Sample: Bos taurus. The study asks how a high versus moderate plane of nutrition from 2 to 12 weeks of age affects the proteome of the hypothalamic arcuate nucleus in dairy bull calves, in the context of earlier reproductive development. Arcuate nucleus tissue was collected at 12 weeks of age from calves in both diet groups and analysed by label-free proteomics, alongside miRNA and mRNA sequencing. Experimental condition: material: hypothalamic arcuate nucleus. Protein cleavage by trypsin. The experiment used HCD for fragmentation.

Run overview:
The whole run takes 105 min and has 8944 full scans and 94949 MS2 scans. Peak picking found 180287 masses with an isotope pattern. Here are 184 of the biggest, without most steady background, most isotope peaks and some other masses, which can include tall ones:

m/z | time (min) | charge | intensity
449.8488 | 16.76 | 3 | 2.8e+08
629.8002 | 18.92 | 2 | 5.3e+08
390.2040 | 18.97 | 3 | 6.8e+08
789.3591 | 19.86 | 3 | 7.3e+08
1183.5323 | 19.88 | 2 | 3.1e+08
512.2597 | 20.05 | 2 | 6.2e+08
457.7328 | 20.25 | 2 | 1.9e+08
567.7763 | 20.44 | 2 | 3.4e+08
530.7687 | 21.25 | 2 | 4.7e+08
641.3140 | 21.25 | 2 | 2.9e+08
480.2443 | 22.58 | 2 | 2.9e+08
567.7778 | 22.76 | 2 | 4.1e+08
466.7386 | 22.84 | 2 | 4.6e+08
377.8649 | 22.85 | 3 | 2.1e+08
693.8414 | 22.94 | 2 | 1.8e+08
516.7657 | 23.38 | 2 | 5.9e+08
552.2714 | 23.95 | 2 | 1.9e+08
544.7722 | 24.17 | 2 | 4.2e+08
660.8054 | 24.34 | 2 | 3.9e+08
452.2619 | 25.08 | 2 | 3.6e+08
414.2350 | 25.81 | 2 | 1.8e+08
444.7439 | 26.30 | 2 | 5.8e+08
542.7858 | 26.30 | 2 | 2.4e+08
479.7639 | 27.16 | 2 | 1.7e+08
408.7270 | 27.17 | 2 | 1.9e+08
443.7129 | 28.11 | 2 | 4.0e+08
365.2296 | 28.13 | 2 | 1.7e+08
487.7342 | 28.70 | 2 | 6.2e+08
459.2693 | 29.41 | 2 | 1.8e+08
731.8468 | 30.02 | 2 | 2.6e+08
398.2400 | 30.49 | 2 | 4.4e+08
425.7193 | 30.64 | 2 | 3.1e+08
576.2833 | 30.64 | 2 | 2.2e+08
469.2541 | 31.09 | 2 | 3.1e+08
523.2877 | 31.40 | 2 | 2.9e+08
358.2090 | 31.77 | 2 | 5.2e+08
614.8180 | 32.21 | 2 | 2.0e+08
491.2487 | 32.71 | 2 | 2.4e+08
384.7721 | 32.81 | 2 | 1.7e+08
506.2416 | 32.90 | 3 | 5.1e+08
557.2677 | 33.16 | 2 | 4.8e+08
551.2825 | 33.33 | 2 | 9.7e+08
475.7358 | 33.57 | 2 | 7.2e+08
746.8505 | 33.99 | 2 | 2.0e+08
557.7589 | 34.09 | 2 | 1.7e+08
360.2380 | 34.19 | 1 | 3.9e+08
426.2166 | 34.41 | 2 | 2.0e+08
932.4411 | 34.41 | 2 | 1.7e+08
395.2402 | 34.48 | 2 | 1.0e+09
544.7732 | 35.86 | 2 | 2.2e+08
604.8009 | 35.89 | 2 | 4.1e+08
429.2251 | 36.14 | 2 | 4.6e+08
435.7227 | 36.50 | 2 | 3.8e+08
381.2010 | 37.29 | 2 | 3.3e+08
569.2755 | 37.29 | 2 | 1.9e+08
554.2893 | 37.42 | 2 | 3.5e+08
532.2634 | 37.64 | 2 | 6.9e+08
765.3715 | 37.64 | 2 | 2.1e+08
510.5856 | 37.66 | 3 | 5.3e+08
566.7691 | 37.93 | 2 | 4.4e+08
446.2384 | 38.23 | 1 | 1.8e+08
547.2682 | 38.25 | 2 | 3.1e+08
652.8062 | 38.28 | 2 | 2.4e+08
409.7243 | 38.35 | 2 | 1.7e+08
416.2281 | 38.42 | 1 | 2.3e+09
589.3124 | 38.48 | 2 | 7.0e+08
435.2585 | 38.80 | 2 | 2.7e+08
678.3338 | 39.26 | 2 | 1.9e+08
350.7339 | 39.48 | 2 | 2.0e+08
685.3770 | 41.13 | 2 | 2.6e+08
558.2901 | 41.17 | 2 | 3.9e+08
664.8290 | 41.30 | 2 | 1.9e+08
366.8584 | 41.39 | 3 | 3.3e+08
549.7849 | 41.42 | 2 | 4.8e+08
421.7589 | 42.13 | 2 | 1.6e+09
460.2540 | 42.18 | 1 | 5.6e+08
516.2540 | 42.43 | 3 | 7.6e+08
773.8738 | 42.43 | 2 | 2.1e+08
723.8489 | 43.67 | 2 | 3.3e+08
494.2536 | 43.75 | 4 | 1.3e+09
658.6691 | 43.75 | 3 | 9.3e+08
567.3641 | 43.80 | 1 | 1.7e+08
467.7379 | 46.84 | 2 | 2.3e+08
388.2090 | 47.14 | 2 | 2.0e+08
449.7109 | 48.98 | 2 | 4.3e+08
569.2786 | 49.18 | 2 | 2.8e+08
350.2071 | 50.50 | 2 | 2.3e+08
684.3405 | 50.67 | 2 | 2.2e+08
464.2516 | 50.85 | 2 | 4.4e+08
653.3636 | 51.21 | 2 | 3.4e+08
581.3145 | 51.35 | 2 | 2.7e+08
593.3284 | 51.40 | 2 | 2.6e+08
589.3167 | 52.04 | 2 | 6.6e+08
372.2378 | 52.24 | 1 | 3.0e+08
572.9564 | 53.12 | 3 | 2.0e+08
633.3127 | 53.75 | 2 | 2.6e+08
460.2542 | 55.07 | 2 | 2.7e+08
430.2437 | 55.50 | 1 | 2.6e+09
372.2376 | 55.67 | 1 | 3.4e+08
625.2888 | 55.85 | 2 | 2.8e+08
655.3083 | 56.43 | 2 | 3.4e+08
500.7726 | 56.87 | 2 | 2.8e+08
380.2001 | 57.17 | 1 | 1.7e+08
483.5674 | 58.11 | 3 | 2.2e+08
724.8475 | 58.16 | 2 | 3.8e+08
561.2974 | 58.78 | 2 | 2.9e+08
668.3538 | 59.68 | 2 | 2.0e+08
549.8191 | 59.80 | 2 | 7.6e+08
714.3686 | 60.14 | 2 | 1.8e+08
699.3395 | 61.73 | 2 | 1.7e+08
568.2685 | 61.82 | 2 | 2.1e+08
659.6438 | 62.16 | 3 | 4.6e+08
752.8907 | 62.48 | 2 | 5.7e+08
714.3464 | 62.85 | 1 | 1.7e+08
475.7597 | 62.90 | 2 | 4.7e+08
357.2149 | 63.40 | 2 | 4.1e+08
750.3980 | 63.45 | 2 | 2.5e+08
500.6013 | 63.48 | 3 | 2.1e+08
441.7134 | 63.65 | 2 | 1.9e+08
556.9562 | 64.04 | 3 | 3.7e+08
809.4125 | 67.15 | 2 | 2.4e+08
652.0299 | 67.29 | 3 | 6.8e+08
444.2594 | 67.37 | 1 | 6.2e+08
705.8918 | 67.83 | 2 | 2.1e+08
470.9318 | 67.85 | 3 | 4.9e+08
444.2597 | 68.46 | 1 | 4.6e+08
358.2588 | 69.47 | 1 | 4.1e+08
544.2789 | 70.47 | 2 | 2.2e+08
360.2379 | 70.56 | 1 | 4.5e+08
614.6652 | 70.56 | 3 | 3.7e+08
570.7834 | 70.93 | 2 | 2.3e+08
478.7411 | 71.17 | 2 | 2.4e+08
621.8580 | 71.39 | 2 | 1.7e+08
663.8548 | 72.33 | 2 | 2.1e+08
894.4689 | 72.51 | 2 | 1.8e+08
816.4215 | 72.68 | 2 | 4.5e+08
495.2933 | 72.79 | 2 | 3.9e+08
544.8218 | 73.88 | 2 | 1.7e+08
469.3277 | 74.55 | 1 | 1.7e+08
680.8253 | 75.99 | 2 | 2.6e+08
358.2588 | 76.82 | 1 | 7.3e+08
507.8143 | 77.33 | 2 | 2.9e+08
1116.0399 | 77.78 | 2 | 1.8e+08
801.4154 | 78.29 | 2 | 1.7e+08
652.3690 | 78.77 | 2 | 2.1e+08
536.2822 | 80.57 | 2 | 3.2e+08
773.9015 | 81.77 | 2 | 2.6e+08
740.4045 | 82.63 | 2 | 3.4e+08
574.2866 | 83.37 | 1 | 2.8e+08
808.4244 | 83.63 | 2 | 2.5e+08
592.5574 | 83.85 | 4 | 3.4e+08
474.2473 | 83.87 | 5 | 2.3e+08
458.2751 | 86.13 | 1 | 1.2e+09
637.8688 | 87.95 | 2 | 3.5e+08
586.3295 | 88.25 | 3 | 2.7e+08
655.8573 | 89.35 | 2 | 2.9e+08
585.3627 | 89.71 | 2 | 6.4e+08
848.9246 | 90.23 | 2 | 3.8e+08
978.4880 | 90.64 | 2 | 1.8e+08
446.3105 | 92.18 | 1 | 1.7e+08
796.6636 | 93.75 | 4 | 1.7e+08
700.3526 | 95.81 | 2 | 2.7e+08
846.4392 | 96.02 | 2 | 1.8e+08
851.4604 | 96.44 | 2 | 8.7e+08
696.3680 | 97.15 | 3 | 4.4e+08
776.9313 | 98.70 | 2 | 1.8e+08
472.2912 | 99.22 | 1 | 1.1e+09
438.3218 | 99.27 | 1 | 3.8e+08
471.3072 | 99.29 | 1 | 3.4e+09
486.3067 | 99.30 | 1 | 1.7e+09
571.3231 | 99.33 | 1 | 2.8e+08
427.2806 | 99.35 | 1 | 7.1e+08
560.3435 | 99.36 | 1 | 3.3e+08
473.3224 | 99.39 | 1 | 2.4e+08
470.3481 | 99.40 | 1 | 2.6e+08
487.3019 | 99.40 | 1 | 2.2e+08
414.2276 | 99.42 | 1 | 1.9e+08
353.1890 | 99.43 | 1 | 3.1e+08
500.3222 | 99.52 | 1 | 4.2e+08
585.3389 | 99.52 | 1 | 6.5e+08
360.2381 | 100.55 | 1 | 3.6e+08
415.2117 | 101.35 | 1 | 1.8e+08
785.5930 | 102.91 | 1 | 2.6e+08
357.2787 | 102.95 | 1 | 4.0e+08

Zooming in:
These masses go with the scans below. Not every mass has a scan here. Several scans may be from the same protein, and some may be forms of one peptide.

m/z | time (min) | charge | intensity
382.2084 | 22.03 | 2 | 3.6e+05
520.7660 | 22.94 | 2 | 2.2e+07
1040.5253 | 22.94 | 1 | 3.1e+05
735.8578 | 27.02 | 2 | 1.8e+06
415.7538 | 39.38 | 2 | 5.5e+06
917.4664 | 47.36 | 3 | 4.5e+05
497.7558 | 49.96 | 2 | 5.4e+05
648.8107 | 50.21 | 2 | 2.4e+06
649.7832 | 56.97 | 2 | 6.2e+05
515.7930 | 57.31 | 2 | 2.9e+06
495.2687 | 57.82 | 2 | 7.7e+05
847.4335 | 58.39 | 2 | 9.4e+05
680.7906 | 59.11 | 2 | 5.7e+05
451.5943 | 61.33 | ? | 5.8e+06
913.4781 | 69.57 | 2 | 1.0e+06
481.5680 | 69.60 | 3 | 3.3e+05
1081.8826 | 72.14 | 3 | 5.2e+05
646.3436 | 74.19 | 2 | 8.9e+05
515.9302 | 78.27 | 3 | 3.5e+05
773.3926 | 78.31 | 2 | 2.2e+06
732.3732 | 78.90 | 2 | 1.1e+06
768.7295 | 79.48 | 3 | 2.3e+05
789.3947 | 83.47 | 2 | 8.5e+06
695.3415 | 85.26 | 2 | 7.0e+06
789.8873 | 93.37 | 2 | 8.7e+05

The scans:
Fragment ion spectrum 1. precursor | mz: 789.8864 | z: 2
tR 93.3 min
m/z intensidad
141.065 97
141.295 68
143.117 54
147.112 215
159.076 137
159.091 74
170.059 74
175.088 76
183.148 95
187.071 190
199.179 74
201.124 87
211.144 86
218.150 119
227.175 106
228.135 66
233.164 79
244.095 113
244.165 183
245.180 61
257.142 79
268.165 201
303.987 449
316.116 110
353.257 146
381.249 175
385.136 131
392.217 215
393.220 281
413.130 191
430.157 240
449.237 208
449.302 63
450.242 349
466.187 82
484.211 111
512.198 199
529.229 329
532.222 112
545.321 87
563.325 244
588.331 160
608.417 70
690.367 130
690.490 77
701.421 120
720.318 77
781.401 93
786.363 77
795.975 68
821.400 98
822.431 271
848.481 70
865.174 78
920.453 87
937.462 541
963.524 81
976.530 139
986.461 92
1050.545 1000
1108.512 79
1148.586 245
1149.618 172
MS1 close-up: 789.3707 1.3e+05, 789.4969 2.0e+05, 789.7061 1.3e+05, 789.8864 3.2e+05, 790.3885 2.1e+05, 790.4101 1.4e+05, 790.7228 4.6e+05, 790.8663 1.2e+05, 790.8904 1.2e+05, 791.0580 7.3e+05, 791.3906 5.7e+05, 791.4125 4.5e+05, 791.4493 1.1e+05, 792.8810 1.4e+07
Peak labels:
m/z 147.112: y1
m/z 159.076: a2
m/z 187.071: b2
m/z 201.124: y2-NH3
m/z 218.150: y2
m/z 316.116: b3
m/z 413.130: b4-NH3
m/z 430.157: b4
m/z 512.198: b5-NH3
m/z 529.229: b5
m/z 588.331: y5
m/z 822.431: y7
m/z 937.462: y8
m/z 1050.545: y9
m/z 1149.618: y10
Peptide: N(deam)AENVIDSFQEIAK 95%
Protein: Progonadoliberin (GNRH1, Q0VBW7)

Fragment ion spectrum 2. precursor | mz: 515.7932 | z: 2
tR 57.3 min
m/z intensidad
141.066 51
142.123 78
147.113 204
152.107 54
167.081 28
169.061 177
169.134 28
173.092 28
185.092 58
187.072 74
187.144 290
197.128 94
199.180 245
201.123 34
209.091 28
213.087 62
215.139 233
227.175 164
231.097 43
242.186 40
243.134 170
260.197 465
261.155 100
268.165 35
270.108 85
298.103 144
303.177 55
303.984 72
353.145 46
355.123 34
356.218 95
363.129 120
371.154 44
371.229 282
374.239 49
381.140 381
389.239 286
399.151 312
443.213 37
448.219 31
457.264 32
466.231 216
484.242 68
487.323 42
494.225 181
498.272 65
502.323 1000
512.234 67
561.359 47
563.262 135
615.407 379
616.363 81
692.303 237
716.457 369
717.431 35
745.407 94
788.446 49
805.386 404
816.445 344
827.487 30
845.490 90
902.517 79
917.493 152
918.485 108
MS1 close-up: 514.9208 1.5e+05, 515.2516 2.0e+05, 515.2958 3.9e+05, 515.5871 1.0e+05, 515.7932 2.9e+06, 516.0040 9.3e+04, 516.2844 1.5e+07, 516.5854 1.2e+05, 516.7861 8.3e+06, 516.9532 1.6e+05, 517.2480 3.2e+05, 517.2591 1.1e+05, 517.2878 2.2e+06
Peak labels:
m/z 147.113: y1
m/z 187.144: a2
m/z 197.128: b2-H2O
m/z 215.139: b2
m/z 261.155: y2
m/z 268.165: b3-H2O
m/z 374.239: y3
m/z 487.323: y4
m/z 616.363: y5
m/z 745.407: y6
m/z 816.445: y7
m/z 917.493: y8
Peptide: LTAEELLNK 99%
Protein: AP2-associated protein kinase 1 (AAK1, H2XJE8)
Likely also present: EGETIIELK/2 at m/z 516.28, with b2 187.072, y2 260.197, y3 389.239, y4 502.323, y5 615.407, y6 716.457, y8 902.517

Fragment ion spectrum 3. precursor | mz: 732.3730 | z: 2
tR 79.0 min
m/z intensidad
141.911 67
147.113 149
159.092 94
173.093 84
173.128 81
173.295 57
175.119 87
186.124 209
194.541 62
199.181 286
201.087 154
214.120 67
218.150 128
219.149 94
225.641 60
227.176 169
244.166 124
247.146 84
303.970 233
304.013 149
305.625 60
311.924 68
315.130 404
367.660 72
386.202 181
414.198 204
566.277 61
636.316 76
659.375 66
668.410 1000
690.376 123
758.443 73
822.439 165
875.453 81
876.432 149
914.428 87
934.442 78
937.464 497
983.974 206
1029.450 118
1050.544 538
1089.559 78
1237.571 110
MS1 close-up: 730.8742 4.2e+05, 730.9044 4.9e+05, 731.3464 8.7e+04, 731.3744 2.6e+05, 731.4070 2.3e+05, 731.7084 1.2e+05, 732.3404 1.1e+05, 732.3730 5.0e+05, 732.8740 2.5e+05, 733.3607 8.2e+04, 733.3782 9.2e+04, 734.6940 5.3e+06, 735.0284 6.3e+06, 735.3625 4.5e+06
Compared with scan 1, the neutral mass is about 115.03 Da lighter. Shared peaks include scan 1's y1, y2, y7, y8 and y9. Shifted by that mass: scan 1's b3 to 201.087 (b2 here), b4 to 315.130 (b3 here), b5 to 414.198 (b4 here).
Peak labels:
m/z 147.113: y1
m/z 173.093: a2
m/z 201.087: b2
m/z 218.150: y2
m/z 315.130: b3
m/z 386.202: a4
m/z 414.198: b4
m/z 822.439: y7
m/z 937.464: y8
m/z 1050.544: y9
Peptide: AENVIDSFQEIAK 99%
Protein: Progonadoliberin (GNRH1, Q0VBW7)

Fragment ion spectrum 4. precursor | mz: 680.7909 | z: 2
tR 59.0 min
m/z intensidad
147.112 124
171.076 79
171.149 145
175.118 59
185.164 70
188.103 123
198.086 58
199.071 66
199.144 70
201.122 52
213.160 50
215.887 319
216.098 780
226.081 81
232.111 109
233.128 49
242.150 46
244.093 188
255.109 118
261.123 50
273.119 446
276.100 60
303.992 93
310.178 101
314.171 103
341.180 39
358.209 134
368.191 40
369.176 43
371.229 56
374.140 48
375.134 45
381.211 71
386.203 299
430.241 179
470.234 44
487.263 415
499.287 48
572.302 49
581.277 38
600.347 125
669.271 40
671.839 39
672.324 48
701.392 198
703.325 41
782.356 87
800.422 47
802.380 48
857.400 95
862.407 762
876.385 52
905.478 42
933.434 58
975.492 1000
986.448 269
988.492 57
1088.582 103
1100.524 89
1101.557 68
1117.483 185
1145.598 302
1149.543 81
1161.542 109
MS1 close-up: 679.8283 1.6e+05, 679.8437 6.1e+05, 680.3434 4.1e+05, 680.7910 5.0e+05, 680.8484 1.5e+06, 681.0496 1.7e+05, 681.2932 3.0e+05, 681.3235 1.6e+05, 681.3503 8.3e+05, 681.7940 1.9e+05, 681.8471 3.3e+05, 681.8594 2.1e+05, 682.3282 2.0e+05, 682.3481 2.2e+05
Peak labels:
m/z 147.112: y1
m/z 216.098: a2
m/z 226.081: b2-H2O
m/z 244.093: b2
m/z 375.134: b3
m/z 782.356: y6
m/z 986.448: y8
m/z 1117.483: y9
Peptide: NEMGFTEEEFK 90%
Protein: Adenosine deaminase (ADA, P56658)

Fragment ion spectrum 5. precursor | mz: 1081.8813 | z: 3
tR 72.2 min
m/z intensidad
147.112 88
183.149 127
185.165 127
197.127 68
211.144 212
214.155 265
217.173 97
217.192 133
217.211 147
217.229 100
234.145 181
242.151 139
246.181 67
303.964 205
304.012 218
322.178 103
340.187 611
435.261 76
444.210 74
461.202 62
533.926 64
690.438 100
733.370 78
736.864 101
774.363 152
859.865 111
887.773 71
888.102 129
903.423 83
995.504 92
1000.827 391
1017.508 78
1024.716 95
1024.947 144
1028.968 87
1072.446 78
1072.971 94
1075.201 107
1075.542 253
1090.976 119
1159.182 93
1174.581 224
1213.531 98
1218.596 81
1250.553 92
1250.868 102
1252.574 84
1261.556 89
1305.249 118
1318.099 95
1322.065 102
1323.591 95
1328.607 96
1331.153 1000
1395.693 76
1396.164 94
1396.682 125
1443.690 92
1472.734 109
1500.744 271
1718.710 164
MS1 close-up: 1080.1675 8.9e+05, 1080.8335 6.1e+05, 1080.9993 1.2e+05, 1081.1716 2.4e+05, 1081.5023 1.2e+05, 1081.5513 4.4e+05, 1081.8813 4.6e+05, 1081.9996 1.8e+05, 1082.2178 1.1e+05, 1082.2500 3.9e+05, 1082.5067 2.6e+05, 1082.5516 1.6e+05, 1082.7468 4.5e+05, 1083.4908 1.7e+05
Peak labels:
m/z 147.112: y1
m/z 214.155: a2
m/z 242.151: b2
m/z 246.181: y2
m/z 322.178: b3-NH3
m/z 340.187: int. PLE
m/z 435.261: b4-NH3
m/z 733.370: y7
m/z 903.423: y17-NH3^2
m/z 1000.827: y28^3
m/z 1075.201: precursor-H2O^3
m/z 1075.542: precursor-NH3^3
m/z 1174.581: y22^2
m/z 1331.153: y25^2
m/z 1395.693: y26^2
m/z 1443.690: y27-NH3^2
m/z 1500.744: y28^2
Peptide: QLPLEPESPSELVGPRPAPQQEESPSSEVK via the M+2 peak 60%
Protein: MAP7 domain containing 1 (MAP7D1, A0A3Q1LNR7), if the peptide is right

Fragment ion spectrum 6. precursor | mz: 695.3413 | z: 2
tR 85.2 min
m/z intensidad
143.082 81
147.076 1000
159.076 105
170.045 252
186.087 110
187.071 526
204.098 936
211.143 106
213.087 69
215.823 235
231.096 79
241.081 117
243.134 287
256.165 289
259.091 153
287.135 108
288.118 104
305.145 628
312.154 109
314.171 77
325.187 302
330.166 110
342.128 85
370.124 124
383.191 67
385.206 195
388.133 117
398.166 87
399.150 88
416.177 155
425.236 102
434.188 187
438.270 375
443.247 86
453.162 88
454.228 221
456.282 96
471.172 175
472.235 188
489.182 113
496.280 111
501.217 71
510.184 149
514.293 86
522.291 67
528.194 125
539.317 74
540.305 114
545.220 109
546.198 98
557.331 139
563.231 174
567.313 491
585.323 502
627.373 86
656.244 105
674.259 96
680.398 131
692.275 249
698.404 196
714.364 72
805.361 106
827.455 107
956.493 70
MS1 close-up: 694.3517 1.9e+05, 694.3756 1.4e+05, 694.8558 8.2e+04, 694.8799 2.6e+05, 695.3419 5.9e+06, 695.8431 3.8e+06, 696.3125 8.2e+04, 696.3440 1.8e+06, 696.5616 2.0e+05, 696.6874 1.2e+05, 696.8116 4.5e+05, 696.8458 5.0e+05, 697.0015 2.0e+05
Peak labels:
m/z 143.082: b2
m/z 147.076: y1
m/z 159.076: int. TG
m/z 186.087: y2-H2O
m/z 187.071: y2-NH3
m/z 204.098: y2
m/z 213.087: int. ET-H2O
m/z 231.096: int. ET
m/z 241.081: int. EE-H2O
m/z 243.134: int. LE
m/z 256.165: b3
m/z 259.091: int. EE
m/z 287.135: y3-H2O
m/z 288.118: y3-NH3
m/z 305.145: y3
m/z 312.154: int. LES-H2O
m/z 314.171: int. ALE
m/z 330.166: int. LES
m/z 370.124: int. EEE-H2O
m/z 385.206: b4
m/z 388.133: int. EEE
m/z 416.177: y4-H2O
m/z 434.188: y4
m/z 443.247: int. LESL
m/z 454.228: b5-H2O
m/z 472.235: b5
m/z 489.182: int. EEET
m/z 501.217: int. IEEE
m/z 545.220: y5-H2O
m/z 546.198: y5-NH3
m/z 557.331: a6
m/z 563.231: y5
m/z 567.313: b6-H2O
m/z 585.323: b6
m/z 674.259: y6-H2O
m/z 680.398: b7-H2O
m/z 692.275: y6
m/z 698.404: b7
m/z 805.361: y7
m/z 827.455: b8
m/z 956.493: b9
Peptide: AALESLIEEETGQ 99%
Protein: Progonadoliberin (GNRH1, Q0VBW7)

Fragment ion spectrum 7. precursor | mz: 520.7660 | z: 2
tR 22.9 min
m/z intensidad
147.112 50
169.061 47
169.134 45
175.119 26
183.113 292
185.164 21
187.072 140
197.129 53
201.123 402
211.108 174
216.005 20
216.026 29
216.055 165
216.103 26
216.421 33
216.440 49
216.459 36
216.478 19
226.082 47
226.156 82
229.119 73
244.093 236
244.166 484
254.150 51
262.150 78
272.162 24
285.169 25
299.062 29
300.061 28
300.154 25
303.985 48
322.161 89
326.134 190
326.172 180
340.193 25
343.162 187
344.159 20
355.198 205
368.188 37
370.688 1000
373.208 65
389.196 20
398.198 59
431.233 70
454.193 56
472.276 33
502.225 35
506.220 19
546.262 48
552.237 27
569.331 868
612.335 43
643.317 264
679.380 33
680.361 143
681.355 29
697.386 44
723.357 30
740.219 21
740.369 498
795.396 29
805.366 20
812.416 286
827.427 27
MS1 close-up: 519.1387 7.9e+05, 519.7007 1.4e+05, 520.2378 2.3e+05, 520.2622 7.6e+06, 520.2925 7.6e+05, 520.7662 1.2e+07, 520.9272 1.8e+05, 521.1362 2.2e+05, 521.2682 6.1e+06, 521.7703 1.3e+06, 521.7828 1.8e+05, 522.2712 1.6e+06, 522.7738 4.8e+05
Peak labels:
m/z 147.112: y1
m/z 169.134: int. PV-CO
m/z 197.129: int. PV
m/z 201.123: a2
m/z 211.108: b2-H2O
m/z 226.156: y2-H2O
m/z 229.119: b2
m/z 244.093: int. DQ
m/z 244.166: y2
m/z 285.169: y5^2
m/z 326.134: b3-H2O
m/z 326.172: int. PVE
m/z 340.193: y6-H2O^2
m/z 343.162: int. VDQ
m/z 355.198: y3-H2O
m/z 373.208: y3
m/z 398.198: y7-NH3^2
m/z 454.193: b4-H2O
m/z 472.276: y4
m/z 552.237: b5-NH3
m/z 569.331: y5
m/z 679.380: y6-H2O
m/z 680.361: y6-NH3
m/z 697.386: y6
m/z 795.396: y7-NH3
m/z 812.416: y7
Peptide: EVDQPVEPK 99%
Protein: Progonadoliberin (GNRH1, Q0VBW7)
Likely also present: EGIPPDQQR/2 at m/z 520.26, with y1 175.119, b2 187.072, b3 300.154, y3 431.233, y4 546.262, y5 643.317, y6 740.369

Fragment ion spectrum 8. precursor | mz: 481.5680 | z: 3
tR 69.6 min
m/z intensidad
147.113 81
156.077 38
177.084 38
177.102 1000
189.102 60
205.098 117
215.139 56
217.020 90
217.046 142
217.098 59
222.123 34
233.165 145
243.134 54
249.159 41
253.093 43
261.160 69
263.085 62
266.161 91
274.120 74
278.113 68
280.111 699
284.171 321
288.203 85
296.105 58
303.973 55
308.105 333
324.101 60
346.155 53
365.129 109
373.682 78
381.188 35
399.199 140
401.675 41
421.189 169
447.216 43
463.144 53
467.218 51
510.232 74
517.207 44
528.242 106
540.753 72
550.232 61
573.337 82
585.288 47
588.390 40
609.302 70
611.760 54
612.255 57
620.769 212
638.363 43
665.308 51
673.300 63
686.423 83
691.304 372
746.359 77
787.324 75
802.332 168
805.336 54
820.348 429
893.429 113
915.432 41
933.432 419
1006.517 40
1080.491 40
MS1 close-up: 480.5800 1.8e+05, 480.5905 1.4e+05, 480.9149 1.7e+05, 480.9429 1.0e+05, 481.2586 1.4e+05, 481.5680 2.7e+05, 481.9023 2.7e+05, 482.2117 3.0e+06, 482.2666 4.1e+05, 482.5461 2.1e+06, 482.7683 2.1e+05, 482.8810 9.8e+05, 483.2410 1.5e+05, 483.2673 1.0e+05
Peak labels:
m/z 274.120: b2
m/z 373.682: y6^2
m/z 447.216: y7^2
m/z 585.288: y9^2
m/z 609.302: y5
m/z 665.308: y10^2
m/z 746.359: y6
m/z 893.429: y7
m/z 1006.517: y8
Peptide: IC(cam)YIFHETFGR 90%
Protein: Dynamin-1-like protein (DNM1L, Q2KIA5)
Likely also present: GFC(cam)FLEYEDHK/3 at m/z 482.21, with y1 147.113, b2 205.098, y2 284.171, b3 365.129, y3 399.199, y4 528.242, y5 691.304, y6 820.348, y7 933.432

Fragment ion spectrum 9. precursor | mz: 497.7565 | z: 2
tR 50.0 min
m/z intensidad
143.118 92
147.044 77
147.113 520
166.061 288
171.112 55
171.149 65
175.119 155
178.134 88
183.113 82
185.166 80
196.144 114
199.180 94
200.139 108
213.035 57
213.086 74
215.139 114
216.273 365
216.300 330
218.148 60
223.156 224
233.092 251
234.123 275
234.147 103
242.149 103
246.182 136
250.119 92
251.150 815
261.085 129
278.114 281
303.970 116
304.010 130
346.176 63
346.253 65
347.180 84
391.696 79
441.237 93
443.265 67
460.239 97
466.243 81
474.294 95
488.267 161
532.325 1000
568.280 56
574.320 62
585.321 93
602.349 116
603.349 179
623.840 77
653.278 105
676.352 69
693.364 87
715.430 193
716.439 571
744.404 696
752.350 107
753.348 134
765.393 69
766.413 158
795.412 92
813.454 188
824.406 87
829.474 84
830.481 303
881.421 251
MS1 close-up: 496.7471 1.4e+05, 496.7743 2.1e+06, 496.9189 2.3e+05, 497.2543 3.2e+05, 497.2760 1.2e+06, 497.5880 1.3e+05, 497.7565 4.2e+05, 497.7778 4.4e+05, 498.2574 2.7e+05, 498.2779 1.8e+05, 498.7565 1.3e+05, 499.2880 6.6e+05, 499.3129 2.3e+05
Peak labels:
m/z 143.118: a2
m/z 147.113: y1
m/z 171.112: b2
m/z 234.147: y2
m/z 347.180: y6^2
m/z 693.364: y6
m/z 824.406: y7
m/z 881.421: y8
Peptide: LGMLNTMSK 90%
Protein: SH3 domain containing GRB2 like 3, endophilin A3 (SH3GL3, A0AAA9T4I0)
Likely also present: YNLQEVVK/2 at m/z 496.77, with y2 246.182, b2 278.114, y4 474.294, y5 602.349, y6 715.430, y7 829.474

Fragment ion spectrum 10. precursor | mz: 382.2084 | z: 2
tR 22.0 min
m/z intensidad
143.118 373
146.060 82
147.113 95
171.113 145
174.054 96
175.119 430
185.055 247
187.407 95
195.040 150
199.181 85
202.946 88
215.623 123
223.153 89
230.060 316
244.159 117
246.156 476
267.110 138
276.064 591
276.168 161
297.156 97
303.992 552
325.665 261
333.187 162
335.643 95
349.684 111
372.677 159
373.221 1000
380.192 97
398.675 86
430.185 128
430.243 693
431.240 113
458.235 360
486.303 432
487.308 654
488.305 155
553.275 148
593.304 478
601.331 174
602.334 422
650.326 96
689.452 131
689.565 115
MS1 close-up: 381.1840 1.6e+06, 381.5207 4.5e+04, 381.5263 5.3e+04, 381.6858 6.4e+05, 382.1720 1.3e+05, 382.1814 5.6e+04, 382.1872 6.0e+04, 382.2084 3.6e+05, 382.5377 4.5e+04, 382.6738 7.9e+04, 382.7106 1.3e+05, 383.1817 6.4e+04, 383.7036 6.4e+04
Peak labels:
m/z 143.118: a2
m/z 171.113: b2
m/z 175.119: y1
m/z 215.623: y4^2
m/z 246.156: y2
m/z 297.156: y5^2
m/z 333.187: y3
m/z 430.243: y4
m/z 593.304: y5
Peptide: AVYPSAR 95%
Protein: AP2-associated protein kinase 1 (AAK1, H2XJE8)

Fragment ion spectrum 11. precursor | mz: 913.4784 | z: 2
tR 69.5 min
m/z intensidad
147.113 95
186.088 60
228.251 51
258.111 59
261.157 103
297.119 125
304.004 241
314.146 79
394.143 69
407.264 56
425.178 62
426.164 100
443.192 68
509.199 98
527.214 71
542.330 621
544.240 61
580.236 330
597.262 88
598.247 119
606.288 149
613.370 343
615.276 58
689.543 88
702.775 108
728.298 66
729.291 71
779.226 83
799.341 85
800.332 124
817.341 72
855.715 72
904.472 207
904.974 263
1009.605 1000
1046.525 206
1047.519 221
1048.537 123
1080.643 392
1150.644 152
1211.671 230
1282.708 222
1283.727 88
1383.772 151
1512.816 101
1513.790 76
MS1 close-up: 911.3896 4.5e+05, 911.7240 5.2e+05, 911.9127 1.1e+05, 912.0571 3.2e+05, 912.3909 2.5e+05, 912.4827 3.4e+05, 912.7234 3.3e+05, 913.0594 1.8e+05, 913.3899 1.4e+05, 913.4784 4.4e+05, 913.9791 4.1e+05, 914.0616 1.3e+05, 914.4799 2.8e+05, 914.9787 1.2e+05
Peak labels:
m/z 147.113: y1
m/z 186.088: b2
m/z 258.111: int. QE
m/z 261.157: y2
m/z 297.119: b3-NH3
m/z 314.146: b3
m/z 425.178: b4-H2O
m/z 426.164: b4-NH3
m/z 443.192: b4
m/z 527.214: b5-NH3
m/z 542.330: y5
m/z 544.240: b5
m/z 597.262: b6-H2O
m/z 598.247: b6-NH3
m/z 613.370: y6
m/z 615.276: b6
m/z 728.298: b7-H2O
m/z 729.291: b7-NH3
m/z 799.341: b8-H2O
m/z 800.332: b8-NH3
m/z 817.341: b8
m/z 904.472: precursor-H2O^2
m/z 904.974: precursor-NH3^2
m/z 1009.605: y10
m/z 1080.643: y11
m/z 1211.671: y12
m/z 1282.708: y13
m/z 1383.772: y14
m/z 1512.816: y15
Peptide: QGQETAMAPSLVAPALNK 99%
Protein: Microtubule-associated protein RP/EB family member 1 (MAPRE1, Q3ZBD9)

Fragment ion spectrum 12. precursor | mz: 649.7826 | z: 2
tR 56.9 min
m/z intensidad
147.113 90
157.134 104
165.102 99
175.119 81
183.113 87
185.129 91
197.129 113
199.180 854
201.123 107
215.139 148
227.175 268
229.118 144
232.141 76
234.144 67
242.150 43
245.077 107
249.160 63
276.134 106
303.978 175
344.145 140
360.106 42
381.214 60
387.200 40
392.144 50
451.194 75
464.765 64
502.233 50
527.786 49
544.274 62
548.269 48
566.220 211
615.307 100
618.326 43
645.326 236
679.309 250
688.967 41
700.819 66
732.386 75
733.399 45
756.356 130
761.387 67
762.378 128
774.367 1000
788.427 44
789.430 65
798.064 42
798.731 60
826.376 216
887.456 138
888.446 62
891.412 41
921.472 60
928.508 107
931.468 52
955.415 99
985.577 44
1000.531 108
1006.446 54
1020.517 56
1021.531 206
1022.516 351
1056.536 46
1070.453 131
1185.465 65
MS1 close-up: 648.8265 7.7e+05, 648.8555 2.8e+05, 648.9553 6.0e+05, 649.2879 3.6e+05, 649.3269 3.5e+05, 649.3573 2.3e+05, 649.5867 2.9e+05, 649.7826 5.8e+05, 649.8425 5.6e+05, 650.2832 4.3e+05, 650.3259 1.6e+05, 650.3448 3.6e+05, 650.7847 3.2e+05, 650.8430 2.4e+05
Peak labels:
m/z 175.119: y1
m/z 201.123: a2
m/z 229.118: b2
m/z 344.145: b3
m/z 387.200: y3-CH4SO
m/z 451.194: y3
m/z 566.220: y4
m/z 615.307: y5-CH4SO
m/z 679.309: y5
m/z 762.378: y6-CH4SO
m/z 826.376: y6
m/z 955.415: y7
m/z 1006.446: y8-CH4SO
m/z 1070.453: y8
m/z 1185.465: y9
Peptide: LDDEFLDM(ox)ER 99%
Protein: SH3 domain containing GRB2 like 3, endophilin A3 (SH3GL3, A0AAA9T4I0)

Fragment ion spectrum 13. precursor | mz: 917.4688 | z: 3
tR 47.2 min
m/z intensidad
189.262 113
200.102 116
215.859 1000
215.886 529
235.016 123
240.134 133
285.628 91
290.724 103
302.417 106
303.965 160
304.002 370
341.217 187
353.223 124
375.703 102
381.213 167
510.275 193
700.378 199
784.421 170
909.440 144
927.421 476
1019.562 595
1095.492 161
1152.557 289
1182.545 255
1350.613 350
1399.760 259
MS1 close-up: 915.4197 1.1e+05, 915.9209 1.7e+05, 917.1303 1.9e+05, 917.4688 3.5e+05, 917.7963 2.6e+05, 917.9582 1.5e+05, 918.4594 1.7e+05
Peak labels:
m/z 200.102: int. AQ
m/z 240.134: int. PAA
m/z 341.217: y3
m/z 381.213: int. PSPV
m/z 510.275: y10^2
m/z 700.378: y14^2
m/z 784.421: y16^2
m/z 927.421: b9
m/z 1019.562: y10
m/z 1095.492: b11
m/z 1182.545: b12
m/z 1350.613: b14
m/z 1399.760: y14
Peptide: ASDEREPAAPASPAPSPVPSPTPAQPPK via the M+1 peak 60%
Protein: MAP7 domain containing 1 (MAP7D1, A0A3Q1LNR7), if the peptide is right

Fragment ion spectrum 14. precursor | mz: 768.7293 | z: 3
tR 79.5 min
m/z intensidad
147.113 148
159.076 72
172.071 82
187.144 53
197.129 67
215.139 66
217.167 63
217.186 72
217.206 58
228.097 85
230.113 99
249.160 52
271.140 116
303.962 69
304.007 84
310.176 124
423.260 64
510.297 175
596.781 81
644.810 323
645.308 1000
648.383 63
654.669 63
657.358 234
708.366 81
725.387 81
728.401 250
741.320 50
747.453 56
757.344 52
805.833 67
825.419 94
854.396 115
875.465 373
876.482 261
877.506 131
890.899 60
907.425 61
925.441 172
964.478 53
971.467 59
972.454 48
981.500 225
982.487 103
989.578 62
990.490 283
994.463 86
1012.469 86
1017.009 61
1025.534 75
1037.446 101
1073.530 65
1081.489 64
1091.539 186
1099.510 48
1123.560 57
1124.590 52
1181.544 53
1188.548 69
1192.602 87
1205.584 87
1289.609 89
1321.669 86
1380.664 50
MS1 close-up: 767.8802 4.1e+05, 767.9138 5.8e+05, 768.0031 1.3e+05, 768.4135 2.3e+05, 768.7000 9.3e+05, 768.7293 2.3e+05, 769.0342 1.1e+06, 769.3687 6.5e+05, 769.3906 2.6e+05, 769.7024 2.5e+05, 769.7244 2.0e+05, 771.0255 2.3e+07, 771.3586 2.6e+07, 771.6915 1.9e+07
Peak labels:
m/z 147.113: y1
m/z 172.071: b2
m/z 271.140: b3
m/z 825.419: y14^2
m/z 981.500: y17^2
m/z 1017.009: y18^2
m/z 1123.560: y20^2
Peptide: GNVAPSQPEETDVFLRAPFTK via the M+1 peak 65%
Protein: AP2-associated protein kinase 1 (AAK1, H2XJE8), if the peptide is right

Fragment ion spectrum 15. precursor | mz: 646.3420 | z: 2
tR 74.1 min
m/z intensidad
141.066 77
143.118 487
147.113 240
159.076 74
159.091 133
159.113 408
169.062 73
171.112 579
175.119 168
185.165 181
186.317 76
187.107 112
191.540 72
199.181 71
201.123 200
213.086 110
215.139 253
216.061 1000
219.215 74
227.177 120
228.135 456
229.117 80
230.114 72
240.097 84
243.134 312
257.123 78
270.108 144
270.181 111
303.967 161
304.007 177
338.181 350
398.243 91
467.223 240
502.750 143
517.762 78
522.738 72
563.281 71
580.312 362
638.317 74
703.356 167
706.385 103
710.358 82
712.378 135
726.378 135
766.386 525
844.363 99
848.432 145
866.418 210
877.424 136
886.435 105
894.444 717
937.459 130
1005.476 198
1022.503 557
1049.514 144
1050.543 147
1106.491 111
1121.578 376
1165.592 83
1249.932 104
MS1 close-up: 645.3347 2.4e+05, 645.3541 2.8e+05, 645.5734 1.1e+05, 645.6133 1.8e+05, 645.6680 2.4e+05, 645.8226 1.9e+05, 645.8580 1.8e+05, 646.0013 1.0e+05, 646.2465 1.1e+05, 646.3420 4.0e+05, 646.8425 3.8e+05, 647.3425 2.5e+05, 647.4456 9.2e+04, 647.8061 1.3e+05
Peak labels:
m/z 143.118: a2
m/z 159.091: imm. W
m/z 171.112: b2
m/z 175.119: y1
m/z 215.139: int. LE-CO
m/z 228.135: int. VQ
m/z 243.134: int. LE
m/z 257.123: int. QQ
m/z 270.181: b3
m/z 338.181: y2
m/z 398.243: b4
m/z 467.223: y3
m/z 502.750: y7-H2O^2
m/z 563.281: y4-NH3
m/z 580.312: y4
m/z 712.378: b6
m/z 766.386: y5
m/z 877.424: y6-NH3
m/z 894.444: y6
m/z 1005.476: y7-NH3
m/z 1022.503: y7
m/z 1121.578: y8
Peptide: AVVQQWLEYR 99%
Protein: Eukaryotic translation elongation factor 1 epsilon-1 (EEF1E1, Q3SZ15)

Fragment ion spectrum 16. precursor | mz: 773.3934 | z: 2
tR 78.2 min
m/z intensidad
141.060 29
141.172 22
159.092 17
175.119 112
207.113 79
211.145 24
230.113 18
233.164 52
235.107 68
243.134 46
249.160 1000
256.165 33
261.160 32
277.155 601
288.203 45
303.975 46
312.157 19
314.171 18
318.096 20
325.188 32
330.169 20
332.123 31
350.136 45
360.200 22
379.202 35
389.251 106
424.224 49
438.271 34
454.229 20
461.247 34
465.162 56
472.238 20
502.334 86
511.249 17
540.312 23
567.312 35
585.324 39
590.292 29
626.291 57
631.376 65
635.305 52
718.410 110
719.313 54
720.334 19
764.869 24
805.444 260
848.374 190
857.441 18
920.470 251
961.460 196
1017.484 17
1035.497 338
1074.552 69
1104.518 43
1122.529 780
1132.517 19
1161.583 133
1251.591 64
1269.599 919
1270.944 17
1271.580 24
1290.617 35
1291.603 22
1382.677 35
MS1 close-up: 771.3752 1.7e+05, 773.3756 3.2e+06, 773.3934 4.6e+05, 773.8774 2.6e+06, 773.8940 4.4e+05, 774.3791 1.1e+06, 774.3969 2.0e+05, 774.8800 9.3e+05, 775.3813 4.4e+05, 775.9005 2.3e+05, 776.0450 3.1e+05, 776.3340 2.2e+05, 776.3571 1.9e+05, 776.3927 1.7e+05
Compared with scan 6, the neutral mass is about 156.10 Da heavier. Recurring here: that scan's b3, b5 and b6. Moved by the same mass: that scan's y2 to 360.200 (y3 here), y3 to 461.247 (y4 here), y4 to 590.292 (y5 here), y6 to 848.374 (y7 here), y7 to 961.460 (y8 here).
Peak labels:
m/z 175.119: y1
m/z 256.165: b3
m/z 360.200: y3
m/z 454.229: b5-H2O
m/z 461.247: y4
m/z 472.238: b5
m/z 567.312: b6-H2O
m/z 585.324: b6
m/z 590.292: y5
m/z 848.374: y7
m/z 961.460: y8
m/z 1074.552: y9
m/z 1161.583: y10
m/z 1290.617: y11
Peptide: AALESLIEEETGQR 90%
Protein: Progonadoliberin (GNRH1, Q0VBW7)
Likely also present: YLFSDDSSELTIR/2 at m/z 773.38, with b2 277.155, y2 288.203, y3 389.251, b3 424.224, y4 502.334, y5 631.376, y6 718.410, y7 805.444, y8 920.470, y9 1035.497, y10 1122.529, y11 1269.599, y12 1382.677

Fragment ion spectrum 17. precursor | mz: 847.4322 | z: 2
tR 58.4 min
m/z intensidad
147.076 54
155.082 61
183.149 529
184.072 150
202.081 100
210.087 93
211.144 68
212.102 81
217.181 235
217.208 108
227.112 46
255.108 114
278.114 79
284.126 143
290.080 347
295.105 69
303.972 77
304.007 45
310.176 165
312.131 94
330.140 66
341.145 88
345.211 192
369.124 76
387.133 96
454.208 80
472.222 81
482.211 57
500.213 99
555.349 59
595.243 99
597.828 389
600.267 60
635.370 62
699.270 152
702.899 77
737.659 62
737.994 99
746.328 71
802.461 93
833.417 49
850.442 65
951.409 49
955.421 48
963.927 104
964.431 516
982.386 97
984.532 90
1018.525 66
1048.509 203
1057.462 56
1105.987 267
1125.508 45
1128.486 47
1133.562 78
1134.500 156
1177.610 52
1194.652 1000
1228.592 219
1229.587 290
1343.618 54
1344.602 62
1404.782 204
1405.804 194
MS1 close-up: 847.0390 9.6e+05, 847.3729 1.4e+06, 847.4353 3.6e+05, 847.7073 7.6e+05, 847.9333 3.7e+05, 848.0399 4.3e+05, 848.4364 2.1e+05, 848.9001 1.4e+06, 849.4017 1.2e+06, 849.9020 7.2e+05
Peak labels:
m/z 290.080: b2
m/z 312.131: int. QNS-H2O
m/z 330.140: int. QNS
m/z 345.211: y3
m/z 369.124: b3-H2O
m/z 387.133: b3
m/z 472.222: a4
m/z 482.211: b4-H2O
m/z 500.213: b4
m/z 555.349: y5
m/z 597.828: y11^2
m/z 702.899: y13^2
m/z 1177.610: y11-NH3
m/z 1194.652: y11
m/z 1404.782: y13
Peptide: EC(cam)PIPNVQNSPIPTK 90%
Protein: AP2-associated protein kinase 1 (AAK1, H2XJE8)

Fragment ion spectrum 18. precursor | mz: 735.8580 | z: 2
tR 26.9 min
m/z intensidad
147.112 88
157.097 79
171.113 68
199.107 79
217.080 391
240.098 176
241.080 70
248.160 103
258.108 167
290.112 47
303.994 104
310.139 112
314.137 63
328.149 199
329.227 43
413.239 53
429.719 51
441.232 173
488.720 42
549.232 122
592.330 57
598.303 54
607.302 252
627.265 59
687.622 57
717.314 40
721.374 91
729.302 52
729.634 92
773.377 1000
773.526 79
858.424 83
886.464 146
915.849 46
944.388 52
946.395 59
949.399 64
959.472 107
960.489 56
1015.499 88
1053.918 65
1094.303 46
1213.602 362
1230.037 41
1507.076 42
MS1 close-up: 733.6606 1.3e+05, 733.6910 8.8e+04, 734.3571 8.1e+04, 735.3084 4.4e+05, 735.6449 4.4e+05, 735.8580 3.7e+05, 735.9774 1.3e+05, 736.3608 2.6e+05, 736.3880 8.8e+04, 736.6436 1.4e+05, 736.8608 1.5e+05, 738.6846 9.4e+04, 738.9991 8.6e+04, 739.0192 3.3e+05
Peak labels:
m/z 147.112: y1
m/z 171.113: int. PT-CO
m/z 199.107: int. PT
m/z 240.098: b2-H2O
m/z 241.080: b2-NH3
m/z 258.108: b2
m/z 310.139: int. PTE-H2O
m/z 328.149: int. PTE
m/z 441.232: int. PTEI
m/z 598.303: y12-H2O^2
m/z 607.302: y12^2
m/z 773.377: y8
m/z 886.464: y9
m/z 1015.499: y10
m/z 1213.602: y12
Peptide: EQPTEIPASGQGEK 90%
Protein: MAP7 domain containing 1 (MAP7D1, A0A3Q1LNR7)

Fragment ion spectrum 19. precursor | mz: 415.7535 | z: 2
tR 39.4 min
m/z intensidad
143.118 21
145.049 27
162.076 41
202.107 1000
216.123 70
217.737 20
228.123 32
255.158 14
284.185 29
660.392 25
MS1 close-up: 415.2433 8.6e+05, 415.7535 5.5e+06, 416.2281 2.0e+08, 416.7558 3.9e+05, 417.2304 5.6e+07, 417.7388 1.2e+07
Peak labels:
m/z 143.118: a2
m/z 660.392: y6
Peptide: AVAEILSK 60%
Protein: SH3 domain containing GRB2 like 3, endophilin A3 (SH3GL3, A0AAA9T4I0), if the peptide is right

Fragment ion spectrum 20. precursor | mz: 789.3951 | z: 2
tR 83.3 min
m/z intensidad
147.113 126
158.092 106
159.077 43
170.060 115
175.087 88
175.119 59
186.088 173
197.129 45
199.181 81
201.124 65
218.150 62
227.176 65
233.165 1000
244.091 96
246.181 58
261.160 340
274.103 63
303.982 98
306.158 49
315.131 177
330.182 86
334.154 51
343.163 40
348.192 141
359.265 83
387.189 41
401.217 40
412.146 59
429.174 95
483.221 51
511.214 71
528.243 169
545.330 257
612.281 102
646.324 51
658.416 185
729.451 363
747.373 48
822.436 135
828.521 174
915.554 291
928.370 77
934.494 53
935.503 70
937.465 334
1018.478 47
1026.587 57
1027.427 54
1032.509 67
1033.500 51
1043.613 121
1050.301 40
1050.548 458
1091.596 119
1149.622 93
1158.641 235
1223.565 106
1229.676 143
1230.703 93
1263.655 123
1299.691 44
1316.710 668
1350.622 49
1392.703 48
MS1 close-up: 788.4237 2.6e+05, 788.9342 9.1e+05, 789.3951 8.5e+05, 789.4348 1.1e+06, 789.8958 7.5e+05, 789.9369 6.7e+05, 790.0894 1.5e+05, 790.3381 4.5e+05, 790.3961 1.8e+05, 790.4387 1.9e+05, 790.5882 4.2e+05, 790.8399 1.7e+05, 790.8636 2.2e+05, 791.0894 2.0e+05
Compared with scan 1, this peptide measures about 0.98 Da lighter. Shared peaks include that scan's y1, y2, y7, y8, y9 and y10. Shifted by that mass: scan 1's b2 to 186.088, b3 to 315.131, b4 to 429.174, b5 to 528.243.
Peak labels:
m/z 147.113: y1
m/z 158.092: a2
m/z 186.088: b2
m/z 201.124: y2-NH3
m/z 218.150: y2
m/z 315.131: b3
m/z 343.163: int. ENV
m/z 412.146: b4-NH3
m/z 429.174: b4
m/z 511.214: b5-NH3
m/z 528.243: b5
m/z 822.436: y7
m/z 937.465: y8
m/z 1050.548: y9
m/z 1149.622: y10
m/z 1263.655: y11
m/z 1392.703: y12
Peptide: NAENVIDSFQEIAK 99%
Protein: Progonadoliberin (GNRH1, Q0VBW7)
Likely also present: FISADQSVALGELVK/2 at m/z 788.93, with y2 246.181, b2 261.160, b3 348.192, y3 359.265, y5 545.330, y6 658.416, y7 729.451, y8 828.521, y9 915.554, y10 1043.613, y11 1158.641, y12 1229.676, y13 1316.710

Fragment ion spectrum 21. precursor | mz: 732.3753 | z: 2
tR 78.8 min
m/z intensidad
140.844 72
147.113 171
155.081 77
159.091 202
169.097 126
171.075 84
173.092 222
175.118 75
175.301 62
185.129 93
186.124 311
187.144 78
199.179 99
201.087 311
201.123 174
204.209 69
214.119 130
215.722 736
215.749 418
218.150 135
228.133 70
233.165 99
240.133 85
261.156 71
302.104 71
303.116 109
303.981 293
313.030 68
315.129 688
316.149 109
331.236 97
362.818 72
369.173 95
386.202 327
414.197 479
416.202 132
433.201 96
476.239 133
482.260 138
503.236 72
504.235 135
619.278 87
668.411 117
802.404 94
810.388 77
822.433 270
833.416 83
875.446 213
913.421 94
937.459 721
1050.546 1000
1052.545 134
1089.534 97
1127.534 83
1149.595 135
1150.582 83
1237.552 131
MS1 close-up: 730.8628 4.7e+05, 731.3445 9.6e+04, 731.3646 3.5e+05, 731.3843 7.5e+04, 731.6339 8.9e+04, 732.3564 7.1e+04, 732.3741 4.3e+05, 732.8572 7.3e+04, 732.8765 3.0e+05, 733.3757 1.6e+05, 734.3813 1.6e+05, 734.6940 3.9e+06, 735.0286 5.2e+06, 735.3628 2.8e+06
The same precursor as scan 3 and at about the same time. The peaks in common include scan 3's b2, b3, b4, y1, y2, y7, y8 and y9.
Peak labels:
m/z 147.113: y1
m/z 173.092: a2
m/z 185.129: int. IA
m/z 186.124: int. NV-CO
m/z 201.087: b2
m/z 201.123: y2-NH3
m/z 214.119: int. NV
m/z 218.150: y2
m/z 315.129: b3
m/z 316.149: int. IDS
m/z 331.236: y3
m/z 386.202: a4
m/z 414.197: b4
m/z 822.433: y7
m/z 937.459: y8
m/z 1050.546: y9
Peptide: AENVIDSFQEIAK 99%
Protein: Progonadoliberin (GNRH1, Q0VBW7)

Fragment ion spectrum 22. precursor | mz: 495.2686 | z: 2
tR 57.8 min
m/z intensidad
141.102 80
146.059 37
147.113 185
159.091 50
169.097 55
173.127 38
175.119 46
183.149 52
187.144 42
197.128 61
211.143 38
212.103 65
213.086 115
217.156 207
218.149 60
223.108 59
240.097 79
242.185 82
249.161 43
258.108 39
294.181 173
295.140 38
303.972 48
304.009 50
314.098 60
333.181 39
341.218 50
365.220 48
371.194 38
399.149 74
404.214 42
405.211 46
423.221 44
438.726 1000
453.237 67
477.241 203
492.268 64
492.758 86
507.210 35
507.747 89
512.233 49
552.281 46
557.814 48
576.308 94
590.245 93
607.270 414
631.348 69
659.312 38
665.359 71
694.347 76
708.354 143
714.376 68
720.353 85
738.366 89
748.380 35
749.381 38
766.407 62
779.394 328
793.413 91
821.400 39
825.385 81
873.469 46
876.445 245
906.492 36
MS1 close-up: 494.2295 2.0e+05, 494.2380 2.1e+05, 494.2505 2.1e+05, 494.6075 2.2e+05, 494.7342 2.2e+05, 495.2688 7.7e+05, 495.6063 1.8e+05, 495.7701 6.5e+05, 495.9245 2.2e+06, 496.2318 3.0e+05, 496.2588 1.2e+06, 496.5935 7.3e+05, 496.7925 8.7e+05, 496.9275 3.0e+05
Peak labels:
m/z 147.113: y1
m/z 183.149: a2
m/z 211.143: b2
m/z 218.149: y2
m/z 365.220: y3
m/z 399.149: int. PADD
m/z 438.726: y8^2
m/z 512.233: b5
m/z 576.308: y5-NH3
m/z 708.354: y6
m/z 779.394: y7
m/z 876.445: y8
Peptide: IPADDIFAK 99%
Protein: AP2-associated protein kinase 1 (AAK1, H2XJE8)

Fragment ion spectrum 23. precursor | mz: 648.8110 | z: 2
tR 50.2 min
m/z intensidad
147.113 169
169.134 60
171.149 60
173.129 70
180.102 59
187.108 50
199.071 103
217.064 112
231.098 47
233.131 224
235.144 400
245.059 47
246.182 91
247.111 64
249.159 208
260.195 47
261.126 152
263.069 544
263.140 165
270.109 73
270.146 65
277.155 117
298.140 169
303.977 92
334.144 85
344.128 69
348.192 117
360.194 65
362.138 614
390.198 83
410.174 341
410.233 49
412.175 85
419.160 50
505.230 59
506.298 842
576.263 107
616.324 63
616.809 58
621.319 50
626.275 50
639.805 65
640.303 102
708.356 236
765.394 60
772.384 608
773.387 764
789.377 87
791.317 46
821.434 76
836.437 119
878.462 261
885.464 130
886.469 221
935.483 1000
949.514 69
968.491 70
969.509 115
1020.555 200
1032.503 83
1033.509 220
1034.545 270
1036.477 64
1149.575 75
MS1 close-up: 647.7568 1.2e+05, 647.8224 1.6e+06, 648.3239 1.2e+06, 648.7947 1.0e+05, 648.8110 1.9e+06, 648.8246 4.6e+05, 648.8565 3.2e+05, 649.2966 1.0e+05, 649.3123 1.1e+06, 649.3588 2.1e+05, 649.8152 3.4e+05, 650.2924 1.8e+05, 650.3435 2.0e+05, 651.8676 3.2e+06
Peak labels:
m/z 147.113: y1
m/z 199.071: b2-CH4SO
m/z 245.059: b2-H2O
m/z 246.182: y2
m/z 263.069: b2
m/z 298.140: b3-CH4SO
m/z 334.144: a3
m/z 344.128: b3-H2O
m/z 360.194: int. PYV
m/z 362.138: b3
m/z 419.160: b4
m/z 506.298: y4
m/z 616.809: precursor-CH4SO^2
m/z 621.319: y5
m/z 639.805: precursor-H2O^2
m/z 640.303: precursor-NH3^2
m/z 708.356: y6
m/z 791.317: b8
m/z 821.434: y7
m/z 878.462: y8
m/z 935.483: y9
m/z 1034.545: y10
m/z 1149.575: y11
Peptide: M(ox)DVGGLSDPYVK 99%
Protein: Synaptotagmin-1 (SYT1, P48018)
Likely also present: YVM(ox)LPVADQDK/2 at m/z 647.82, with b2 263.140, y3 390.198, b3 410.174, y5 576.263, y7 772.384, y8 885.464, y9 1032.503

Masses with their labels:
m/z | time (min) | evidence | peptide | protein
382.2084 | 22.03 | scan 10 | AVYPSAR | AAK1
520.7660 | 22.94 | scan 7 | EVDQPVEPK | GNRH1
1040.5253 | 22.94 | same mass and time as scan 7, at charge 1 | EVDQPVEPK | GNRH1
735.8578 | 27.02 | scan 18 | EQPTEIPASGQGEK | MAP7D1
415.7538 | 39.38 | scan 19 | AVAEILSK (uncertain) | SH3GL3, if the peptide is right
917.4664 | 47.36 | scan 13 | ASDEREPAAPASPAPSPVPSPTPAQPPK via the M+1 peak (uncertain) | MAP7D1, if the peptide is right
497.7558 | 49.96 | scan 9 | LGMLNTMSK | SH3GL3
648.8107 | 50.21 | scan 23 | M(ox)DVGGLSDPYVK | SYT1
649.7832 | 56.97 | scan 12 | LDDEFLDM(ox)ER | SH3GL3
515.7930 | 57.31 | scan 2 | LTAEELLNK | AAK1
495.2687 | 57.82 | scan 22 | IPADDIFAK | AAK1
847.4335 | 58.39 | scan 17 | EC(cam)PIPNVQNSPIPTK | AAK1
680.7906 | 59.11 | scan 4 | NEMGFTEEEFK | ADA
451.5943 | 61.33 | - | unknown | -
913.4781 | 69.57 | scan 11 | QGQETAMAPSLVAPALNK | MAPRE1
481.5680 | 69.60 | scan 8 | IC(cam)YIFHETFGR | DNM1L
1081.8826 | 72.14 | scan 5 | QLPLEPESPSELVGPRPAPQQEESPSSEVK via the M+2 peak (uncertain) | MAP7D1, if the peptide is right
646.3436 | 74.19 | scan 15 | AVVQQWLEYR | EEF1E1
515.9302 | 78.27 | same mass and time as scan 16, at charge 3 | AALESLIEEETGQR | GNRH1
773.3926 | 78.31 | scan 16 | AALESLIEEETGQR | GNRH1
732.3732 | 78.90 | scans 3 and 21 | AENVIDSFQEIAK | GNRH1
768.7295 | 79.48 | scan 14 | GNVAPSQPEETDVFLRAPFTK via the M+1 peak (uncertain) | AAK1, if the peptide is right
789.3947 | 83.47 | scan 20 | NAENVIDSFQEIAK | GNRH1
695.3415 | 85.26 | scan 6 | AALESLIEEETGQ | GNRH1
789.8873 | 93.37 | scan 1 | N(deam)AENVIDSFQEIAK | GNRH1

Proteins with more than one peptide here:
- Scans 1, 3, 6, 7, 16, 20 and 21: 5 peptides of Progonadoliberin (GNRH1, Q0VBW7). These scans cover residues 37-59 and 77-90 of its 92 residues.
- Scans 2, 10, 17 and 22: 4 peptides of AP2-associated protein kinase 1 (AAK1, H2XJE8). These scans cover residues 319-333, 702-710, 1010-1018 and 1081-1087 of its 1226 residues. Scan 14 may belong here too.
- Scans 9 and 12: 2 peptides of SH3 domain containing GRB2 like 3, endophilin A3 (SH3GL3, A0AAA9T4I0). These scans cover residues 29-38 and 68-76 of its 347 residues. Scan 19 may belong here too.